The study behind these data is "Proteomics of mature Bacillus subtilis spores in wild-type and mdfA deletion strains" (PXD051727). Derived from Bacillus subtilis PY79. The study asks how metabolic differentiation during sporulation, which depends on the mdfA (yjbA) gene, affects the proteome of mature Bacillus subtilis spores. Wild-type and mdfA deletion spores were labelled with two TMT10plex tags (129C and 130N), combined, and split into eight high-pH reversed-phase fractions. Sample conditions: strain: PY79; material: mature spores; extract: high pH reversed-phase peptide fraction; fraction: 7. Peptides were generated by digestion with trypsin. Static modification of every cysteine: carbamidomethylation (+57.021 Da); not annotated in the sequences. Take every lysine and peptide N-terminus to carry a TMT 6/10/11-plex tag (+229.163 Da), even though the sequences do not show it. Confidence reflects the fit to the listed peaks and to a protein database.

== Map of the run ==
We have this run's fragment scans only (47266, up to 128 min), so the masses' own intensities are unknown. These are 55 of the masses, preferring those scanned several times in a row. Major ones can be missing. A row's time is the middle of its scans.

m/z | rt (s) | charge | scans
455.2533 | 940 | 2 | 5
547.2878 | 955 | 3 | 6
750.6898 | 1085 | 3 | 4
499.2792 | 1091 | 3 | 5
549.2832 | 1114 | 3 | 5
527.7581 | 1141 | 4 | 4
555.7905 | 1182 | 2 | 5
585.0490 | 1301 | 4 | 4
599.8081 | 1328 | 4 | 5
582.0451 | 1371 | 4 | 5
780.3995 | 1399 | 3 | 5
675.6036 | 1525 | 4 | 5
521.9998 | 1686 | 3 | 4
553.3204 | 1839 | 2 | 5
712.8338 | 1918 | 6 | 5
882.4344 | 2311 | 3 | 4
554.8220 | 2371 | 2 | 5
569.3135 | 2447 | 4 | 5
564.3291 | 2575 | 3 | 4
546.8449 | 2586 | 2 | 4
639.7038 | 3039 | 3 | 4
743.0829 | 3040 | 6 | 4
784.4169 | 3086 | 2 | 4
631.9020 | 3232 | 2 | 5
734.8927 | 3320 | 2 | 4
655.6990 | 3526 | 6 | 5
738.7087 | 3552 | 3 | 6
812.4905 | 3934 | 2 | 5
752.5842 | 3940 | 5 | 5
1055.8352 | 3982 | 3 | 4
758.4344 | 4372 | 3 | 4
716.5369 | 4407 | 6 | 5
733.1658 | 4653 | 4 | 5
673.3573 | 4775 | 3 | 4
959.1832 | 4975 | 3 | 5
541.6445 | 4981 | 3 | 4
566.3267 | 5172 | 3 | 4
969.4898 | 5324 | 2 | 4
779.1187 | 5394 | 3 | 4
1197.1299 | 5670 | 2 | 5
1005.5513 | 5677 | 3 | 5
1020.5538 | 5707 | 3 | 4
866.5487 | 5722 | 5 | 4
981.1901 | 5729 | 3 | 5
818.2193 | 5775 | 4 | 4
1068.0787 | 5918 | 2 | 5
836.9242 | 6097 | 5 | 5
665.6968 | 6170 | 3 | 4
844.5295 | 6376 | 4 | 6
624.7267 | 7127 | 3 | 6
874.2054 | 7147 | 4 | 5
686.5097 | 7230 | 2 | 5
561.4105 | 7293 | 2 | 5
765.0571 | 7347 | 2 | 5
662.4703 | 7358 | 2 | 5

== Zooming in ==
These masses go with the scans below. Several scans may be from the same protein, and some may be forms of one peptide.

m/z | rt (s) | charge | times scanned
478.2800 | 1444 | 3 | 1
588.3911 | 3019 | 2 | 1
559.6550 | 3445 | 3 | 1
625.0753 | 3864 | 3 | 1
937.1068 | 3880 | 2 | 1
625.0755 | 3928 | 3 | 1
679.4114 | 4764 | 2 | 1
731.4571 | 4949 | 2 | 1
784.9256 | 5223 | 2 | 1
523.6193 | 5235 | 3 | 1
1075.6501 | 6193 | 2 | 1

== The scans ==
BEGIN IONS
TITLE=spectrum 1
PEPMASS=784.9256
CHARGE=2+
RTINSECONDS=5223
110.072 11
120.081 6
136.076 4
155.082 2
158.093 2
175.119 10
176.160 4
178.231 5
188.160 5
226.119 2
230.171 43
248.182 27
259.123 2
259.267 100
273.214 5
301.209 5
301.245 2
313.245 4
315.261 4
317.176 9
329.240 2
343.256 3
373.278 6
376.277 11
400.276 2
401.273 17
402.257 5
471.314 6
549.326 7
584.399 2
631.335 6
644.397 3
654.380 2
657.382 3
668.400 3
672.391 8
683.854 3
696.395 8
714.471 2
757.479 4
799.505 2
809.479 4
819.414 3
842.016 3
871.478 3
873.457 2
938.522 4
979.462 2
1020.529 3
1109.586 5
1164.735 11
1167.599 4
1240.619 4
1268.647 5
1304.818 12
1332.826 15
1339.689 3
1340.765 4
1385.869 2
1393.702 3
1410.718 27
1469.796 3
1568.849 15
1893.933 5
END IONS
Proposed peptides:
- ATFFLEGNWVR [high]
From: Uncharacterized protein YlxY (ylxY, P50850)
Peak annotations: 120.081 is immonium F | 158.093 is y1-17 | 175.119 is y1 | 230.171 is cleaved tag | 273.214 is a1 | 301.209 is b1 | 402.257 is b2 | 549.326 is b3 | 631.335 is y5 | 668.400 is a4 | 696.395 is b4 | 809.479 is b5 | 873.457 is y7 | 938.522 is b6 | 1020.529 is y8 | 1109.586 is b8 | 1167.599 is y9 | 1268.647 is y10 | 1568.849 is prec

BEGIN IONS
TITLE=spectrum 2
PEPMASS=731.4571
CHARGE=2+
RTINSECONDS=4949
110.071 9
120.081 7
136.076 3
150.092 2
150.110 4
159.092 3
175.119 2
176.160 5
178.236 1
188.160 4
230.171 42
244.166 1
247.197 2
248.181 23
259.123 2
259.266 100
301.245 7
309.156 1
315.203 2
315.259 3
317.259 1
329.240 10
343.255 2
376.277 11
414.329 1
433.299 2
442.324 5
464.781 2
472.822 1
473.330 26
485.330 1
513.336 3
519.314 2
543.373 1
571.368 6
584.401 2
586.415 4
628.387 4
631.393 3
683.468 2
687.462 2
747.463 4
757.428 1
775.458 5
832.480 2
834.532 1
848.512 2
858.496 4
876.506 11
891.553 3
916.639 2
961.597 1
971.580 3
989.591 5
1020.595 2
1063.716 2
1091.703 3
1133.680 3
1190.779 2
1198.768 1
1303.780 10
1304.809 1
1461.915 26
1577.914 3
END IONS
Proposed peptides:
- VLEGFTLPK [high]
From: Xylulose kinase (xylB, P39211)
Peak annotations: 120.081 is immonium F | 230.171 is cleaved tag | 301.245 is a1 | 329.240 is b1 | 376.277 is y1 | 414.329 is a2 | 442.324 is b2 | 473.330 is y2 | 543.373 is a3 | 571.368 is b3 | 586.415 is y3 | 628.387 is b4 | 687.462 is y4 | 747.463 is a5 | 775.458 is b5 | 834.532 is y5 | 848.512 is a6 | 858.496 is b6-18 | 876.506 is b6 | 891.553 is y6 | 961.597 is a7 | 971.580 is b7-18 | 989.591 is b7 | 1020.595 is y7 | 1133.680 is y8 | 1461.915 is prec

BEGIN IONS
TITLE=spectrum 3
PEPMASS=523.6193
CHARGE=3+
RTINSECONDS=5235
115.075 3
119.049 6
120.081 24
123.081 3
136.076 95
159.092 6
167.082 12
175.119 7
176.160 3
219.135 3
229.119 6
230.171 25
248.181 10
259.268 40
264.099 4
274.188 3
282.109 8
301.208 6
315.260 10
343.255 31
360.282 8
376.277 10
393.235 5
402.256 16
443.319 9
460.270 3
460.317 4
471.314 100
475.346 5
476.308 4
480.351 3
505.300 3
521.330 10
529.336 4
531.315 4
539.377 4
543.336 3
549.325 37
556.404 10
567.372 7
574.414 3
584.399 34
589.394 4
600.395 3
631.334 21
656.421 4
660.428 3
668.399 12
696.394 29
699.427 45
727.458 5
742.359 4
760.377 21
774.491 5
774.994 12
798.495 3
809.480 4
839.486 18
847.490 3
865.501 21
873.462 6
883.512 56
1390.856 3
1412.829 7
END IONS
Same neutral mass as scan 1, at another charge and at about the same time. The peaks in common include scan 1's b1, b2, b3, b4, b5, y1, y5 and y7.
Proposed peptides:
- ATFFLEGNWVR [high]
From: Uncharacterized protein YlxY (ylxY, P50850)
Peak annotations: 120.081 is immonium F | 159.092 is immonium W | 175.119 is y1 | 230.171 is cleaved tag | 274.188 is y2 | 301.208 is b1 | 402.256 is b2 | 460.270 is y3 | 521.330 is a3 | 531.315 is b3-18 | 549.325 is b3 | 631.334 is y5 | 668.399 is a4 | 696.394 is b4 | 742.359 is y6-18 | 760.377 is y6 | 809.480 is b5 | 873.462 is y7

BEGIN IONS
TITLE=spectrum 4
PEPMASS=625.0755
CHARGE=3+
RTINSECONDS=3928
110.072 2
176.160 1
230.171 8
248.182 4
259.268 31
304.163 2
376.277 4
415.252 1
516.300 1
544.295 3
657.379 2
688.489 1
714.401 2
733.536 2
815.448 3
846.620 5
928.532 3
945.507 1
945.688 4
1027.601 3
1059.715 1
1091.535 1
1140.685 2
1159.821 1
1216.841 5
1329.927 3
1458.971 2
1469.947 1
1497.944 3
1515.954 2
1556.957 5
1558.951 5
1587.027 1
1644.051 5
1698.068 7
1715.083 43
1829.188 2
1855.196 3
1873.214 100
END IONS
Proposed peptides:
- GQELGTLVLKK [high]
From: D-alanyl-D-alanine carboxypeptidase DacF (dacF, P38422)
Peak annotations: 230.171 is cleaved tag | 376.277 is y1 | 415.252 is b2 | 516.300 is a3 | 544.295 is b3 | 657.379 is b4 | 714.401 is b5 | 733.536 is y2 | 815.448 is b6 | 846.620 is y3 | 928.532 is b7 | 945.688 is y4 | 1027.601 is b8 | 1140.685 is b9 | 1159.821 is y6 | 1216.841 is y7 | 1329.927 is y8 | 1458.971 is y9 | 1469.947 is a10 | 1497.944 is b10 | 1587.027 is y10 | 1873.214 is prec

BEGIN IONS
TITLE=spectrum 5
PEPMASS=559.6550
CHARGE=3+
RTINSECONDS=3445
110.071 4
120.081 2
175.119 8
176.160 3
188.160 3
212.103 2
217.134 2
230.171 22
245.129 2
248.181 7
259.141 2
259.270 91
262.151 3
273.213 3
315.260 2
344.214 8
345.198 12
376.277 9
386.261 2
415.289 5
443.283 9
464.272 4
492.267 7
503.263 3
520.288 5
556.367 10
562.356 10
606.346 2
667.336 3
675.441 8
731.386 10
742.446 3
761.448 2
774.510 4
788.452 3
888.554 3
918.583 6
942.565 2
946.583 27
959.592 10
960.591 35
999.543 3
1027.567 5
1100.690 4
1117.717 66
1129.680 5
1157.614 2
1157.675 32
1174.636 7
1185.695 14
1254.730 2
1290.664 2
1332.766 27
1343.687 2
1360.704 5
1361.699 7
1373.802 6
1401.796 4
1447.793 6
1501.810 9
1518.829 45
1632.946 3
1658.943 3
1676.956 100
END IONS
Proposed peptides:
- DFPKPNPFTR [high]
From: Molybdopterin molybdenumtransferase (moeA, O31703)
Peak annotations: 120.081 is immonium F | 175.119 is y1 | 230.171 is cleaved tag | 259.141 is y2-17 | 345.198 is b1 | 464.272 is a2 | 492.267 is b2 | 503.263 is y4-17 | 520.288 is y4 | 731.386 is y6 | 918.583 is a4 | 946.583 is b4 | 1129.680 is a6 | 1157.675 is b6 | 1185.695 is y8 | 1254.730 is b7 | 1332.766 is y9 | 1373.802 is a8 | 1401.796 is b8 | 1676.956 is prec

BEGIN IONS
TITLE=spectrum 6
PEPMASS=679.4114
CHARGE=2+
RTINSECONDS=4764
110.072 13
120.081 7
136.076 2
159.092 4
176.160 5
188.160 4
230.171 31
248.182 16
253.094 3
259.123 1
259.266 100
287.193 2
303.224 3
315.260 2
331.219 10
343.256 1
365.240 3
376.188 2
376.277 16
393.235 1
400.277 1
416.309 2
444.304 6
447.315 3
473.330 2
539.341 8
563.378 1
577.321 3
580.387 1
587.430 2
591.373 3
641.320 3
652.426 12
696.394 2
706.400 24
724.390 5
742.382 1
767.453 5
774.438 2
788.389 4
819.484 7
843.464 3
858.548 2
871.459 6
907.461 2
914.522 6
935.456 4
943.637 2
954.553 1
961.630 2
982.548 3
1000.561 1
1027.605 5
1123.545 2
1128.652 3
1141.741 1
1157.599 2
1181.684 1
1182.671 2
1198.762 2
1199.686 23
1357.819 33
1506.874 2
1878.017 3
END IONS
Proposed peptides:
- TLFDLYK [high]
From: Xylulose kinase (xylB, P39211)
Peak annotations: 120.081 is immonium F | 136.076 is immonium Y | 230.171 is cleaved tag | 303.224 is a1 | 331.219 is b1 | 376.188 is LFD internal | 376.277 is y1 | 416.309 is a2 | 444.304 is b2 | 539.341 is y2 | 563.378 is a3 | 591.373 is b3 | 652.426 is y3 | 706.400 is b4 | 767.453 is y4 | 819.484 is b5 | 914.522 is y5 | 954.553 is a6 | 982.548 is b6 | 1027.605 is y6 | 1357.819 is prec

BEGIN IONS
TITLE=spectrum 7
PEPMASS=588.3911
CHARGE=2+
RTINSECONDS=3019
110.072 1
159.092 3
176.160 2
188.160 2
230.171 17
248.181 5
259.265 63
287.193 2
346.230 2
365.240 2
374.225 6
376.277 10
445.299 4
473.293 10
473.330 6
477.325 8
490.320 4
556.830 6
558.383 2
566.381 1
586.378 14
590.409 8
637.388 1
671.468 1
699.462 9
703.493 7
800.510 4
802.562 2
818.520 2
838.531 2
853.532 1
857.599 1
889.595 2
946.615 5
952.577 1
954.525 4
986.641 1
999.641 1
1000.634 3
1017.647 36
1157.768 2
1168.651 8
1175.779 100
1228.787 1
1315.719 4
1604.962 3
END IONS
Proposed peptides:
- GSVLLTK [high]
From: Molybdopterin molybdenumtransferase (moeA, O31703)
Peak annotations: 230.171 is cleaved tag | 287.193 is b1 | 346.230 is a2 | 374.225 is b2 | 376.277 is y1 | 445.299 is y6^2 | 473.293 is b3 | 477.325 is y2 | 558.383 is a4 | 586.378 is b4 | 590.409 is y3 | 671.468 is a5 | 699.462 is b5 | 703.493 is y4 | 800.510 is b6 | 802.562 is y5 | 889.595 is y6 | 1175.779 is prec

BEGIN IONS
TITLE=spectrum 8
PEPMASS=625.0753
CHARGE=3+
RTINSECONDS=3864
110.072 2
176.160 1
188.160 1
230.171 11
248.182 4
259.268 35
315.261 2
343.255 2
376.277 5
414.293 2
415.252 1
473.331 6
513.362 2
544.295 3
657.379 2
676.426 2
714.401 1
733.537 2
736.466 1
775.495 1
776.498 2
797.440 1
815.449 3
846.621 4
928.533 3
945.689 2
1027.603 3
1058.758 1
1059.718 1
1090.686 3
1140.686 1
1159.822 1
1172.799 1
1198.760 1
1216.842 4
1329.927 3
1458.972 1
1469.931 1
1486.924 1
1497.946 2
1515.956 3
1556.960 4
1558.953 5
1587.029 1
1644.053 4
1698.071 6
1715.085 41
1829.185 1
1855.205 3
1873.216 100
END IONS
The same precursor as scan 4. Shared peaks include scan 4's y2, y3, y4, y6, y7, y8, y9 and y10.
Proposed peptides:
- GQELGTLVLKK [high]
From: D-alanyl-D-alanine carboxypeptidase DacF (dacF, P38422)
Peak annotations: 230.171 is cleaved tag | 376.277 is y1 | 415.252 is b2 | 544.295 is b3 | 657.379 is b4 | 714.401 is b5 | 733.537 is y2 | 797.440 is b6-18 | 815.449 is b6 | 846.621 is y3 | 928.533 is b7 | 945.689 is y4 | 1027.603 is b8 | 1140.686 is b9 | 1159.822 is y6 | 1216.842 is y7 | 1329.927 is y8 | 1458.972 is y9 | 1497.946 is b10 | 1587.029 is y10 | 1873.216 is prec

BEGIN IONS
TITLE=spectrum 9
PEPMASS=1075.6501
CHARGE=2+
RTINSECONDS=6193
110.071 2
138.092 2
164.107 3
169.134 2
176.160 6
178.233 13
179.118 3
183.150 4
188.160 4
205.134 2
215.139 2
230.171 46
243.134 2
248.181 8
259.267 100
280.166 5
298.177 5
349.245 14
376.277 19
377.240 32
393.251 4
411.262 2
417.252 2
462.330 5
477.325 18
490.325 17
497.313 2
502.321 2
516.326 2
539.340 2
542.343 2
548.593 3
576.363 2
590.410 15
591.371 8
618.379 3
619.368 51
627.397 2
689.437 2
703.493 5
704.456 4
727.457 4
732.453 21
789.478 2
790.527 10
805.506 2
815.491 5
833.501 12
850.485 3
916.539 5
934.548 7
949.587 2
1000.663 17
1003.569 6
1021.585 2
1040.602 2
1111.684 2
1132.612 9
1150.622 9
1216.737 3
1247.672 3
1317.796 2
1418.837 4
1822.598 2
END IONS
Proposed peptides:
- FIELTTSEPISILTK [fairly high]
From: D-alanyl-D-alanine carboxypeptidase DacF (dacF, P38422)
Peak annotations: 215.139 is LT internal | 230.171 is cleaved tag | 243.134 is IE internal | 280.166 is PIS-18 internal | 298.177 is PIS internal | 349.245 is a1 | 376.277 is y1 | 377.240 is b1 | 411.262 is PISI internal | 462.330 is a2 | 477.325 is y2 | 490.325 is b2 | 590.410 is y3 | 591.371 is a3 | 619.368 is b3 | 703.493 is y4 | 704.456 is a4 | 732.453 is b4 | 790.527 is y5 | 805.506 is a5 | 815.491 is b5-18 | 833.501 is b5 | 916.539 is b6-18 | 934.548 is b6 | 1000.663 is y7 | 1003.569 is b7-18 | 1021.585 is b7 | 1132.612 is b8-18 | 1150.622 is b8 | 1216.737 is y9 | 1247.672 is b9 | 1317.796 is y10 | 1418.837 is y11

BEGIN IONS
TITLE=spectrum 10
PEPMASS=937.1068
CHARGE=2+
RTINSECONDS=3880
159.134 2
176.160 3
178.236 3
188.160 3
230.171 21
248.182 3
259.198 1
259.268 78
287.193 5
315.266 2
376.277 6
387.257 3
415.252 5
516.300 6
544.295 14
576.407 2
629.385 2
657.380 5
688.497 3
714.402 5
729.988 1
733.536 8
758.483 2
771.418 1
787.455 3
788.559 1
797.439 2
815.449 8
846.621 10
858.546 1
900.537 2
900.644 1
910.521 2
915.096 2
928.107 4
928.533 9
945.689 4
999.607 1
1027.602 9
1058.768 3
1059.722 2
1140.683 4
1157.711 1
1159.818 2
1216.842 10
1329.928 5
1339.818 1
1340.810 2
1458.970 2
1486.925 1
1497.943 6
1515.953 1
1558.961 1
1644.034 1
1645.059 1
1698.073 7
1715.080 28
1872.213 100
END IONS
The same neutral mass as scan 8, in a different charge state and at about the same time. The peaks in common include that scan's y1, y2, y3, y4, y6, y7, y8 and y9.
Proposed peptides:
- GQELGTLVLKK [high]
From: D-alanyl-D-alanine carboxypeptidase DacF (dacF, P38422)
Peak annotations: 230.171 is cleaved tag | 259.198 is a1 | 287.193 is b1 | 376.277 is y1 | 387.257 is a2 | 415.252 is b2 | 516.300 is a3 | 544.295 is b3 | 629.385 is a4 | 657.380 is b4 | 714.402 is b5 | 729.988 is y9^2 | 733.536 is y2 | 787.455 is a6 | 797.439 is b6-18 | 815.449 is b6 | 846.621 is y3 | 900.537 is a7 | 910.521 is b7-18 | 928.107 is prec-18^2 | 928.533 is b7 | 945.689 is y4 | 999.607 is a8 | 1027.602 is b8 | 1058.768 is y5 | 1140.683 is b9 | 1159.818 is y6 | 1216.842 is y7 | 1329.928 is y8 | 1458.970 is y9 | 1497.943 is b10

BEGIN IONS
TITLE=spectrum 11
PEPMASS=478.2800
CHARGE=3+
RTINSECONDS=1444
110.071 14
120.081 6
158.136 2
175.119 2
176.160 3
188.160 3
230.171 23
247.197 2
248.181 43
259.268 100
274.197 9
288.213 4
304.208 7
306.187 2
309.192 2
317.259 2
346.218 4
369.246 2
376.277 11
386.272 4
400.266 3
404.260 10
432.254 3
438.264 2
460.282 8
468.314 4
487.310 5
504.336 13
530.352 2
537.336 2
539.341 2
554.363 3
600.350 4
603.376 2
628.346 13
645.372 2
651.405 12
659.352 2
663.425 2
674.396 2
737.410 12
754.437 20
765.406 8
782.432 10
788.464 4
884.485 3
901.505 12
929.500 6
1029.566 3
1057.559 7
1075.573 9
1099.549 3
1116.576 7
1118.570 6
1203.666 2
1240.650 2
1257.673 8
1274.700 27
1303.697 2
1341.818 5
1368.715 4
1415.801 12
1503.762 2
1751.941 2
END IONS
Proposed peptides:
- RVCHFQK [high]
From: Molybdopterin molybdenumtransferase (moeA, O31703)
Peak annotations: 110.071 is immonium H | 120.081 is immonium F | 230.171 is cleaved tag | 376.277 is y1 | 386.272 is b1 | 468.314 is b2-17 | 487.310 is y2-17 | 504.336 is y2 | 628.346 is b3-17 | 645.372 is b3 | 651.405 is y3 | 754.437 is a4 | 765.406 is b4-17 | 782.432 is b4 | 788.464 is y4 | 901.505 is a5 | 929.500 is b5 | 1029.566 is a6 | 1057.559 is b6

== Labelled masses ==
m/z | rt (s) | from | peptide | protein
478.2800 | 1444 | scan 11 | RVCHFQK | moeA
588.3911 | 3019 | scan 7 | GSVLLTK | moeA
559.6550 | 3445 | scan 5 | DFPKPNPFTR | moeA
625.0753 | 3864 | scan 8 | GQELGTLVLKK | dacF
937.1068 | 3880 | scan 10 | GQELGTLVLKK | dacF
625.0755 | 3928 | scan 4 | GQELGTLVLKK | dacF
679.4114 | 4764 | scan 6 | TLFDLYK | xylB
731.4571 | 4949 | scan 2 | VLEGFTLPK | xylB
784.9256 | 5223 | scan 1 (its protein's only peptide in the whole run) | ATFFLEGNWVR | ylxY (rests on one peptide)
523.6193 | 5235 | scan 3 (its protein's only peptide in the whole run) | ATFFLEGNWVR | ylxY (rests on one peptide)
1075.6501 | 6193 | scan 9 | FIELTTSEPISILTK | dacF

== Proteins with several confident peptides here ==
- Scans 2 and 6: 2 peptides of Xylulose kinase (xylB, P39211). These scans cover residues 128-136 and 474-480 of its 499 residues.
- Scans 4, 8, 9 and 10: 2 peptides of D-alanyl-D-alanine carboxypeptidase DacF (dacF, P38422). These scans cover residues 304-318 and 343-353 of its 389 residues.
- Scans 5, 7 and 11: 3 peptides of Molybdopterin molybdenumtransferase (moeA, O31703). These scans cover residues 16-22, 154-160 and 346-355 of its 430 residues.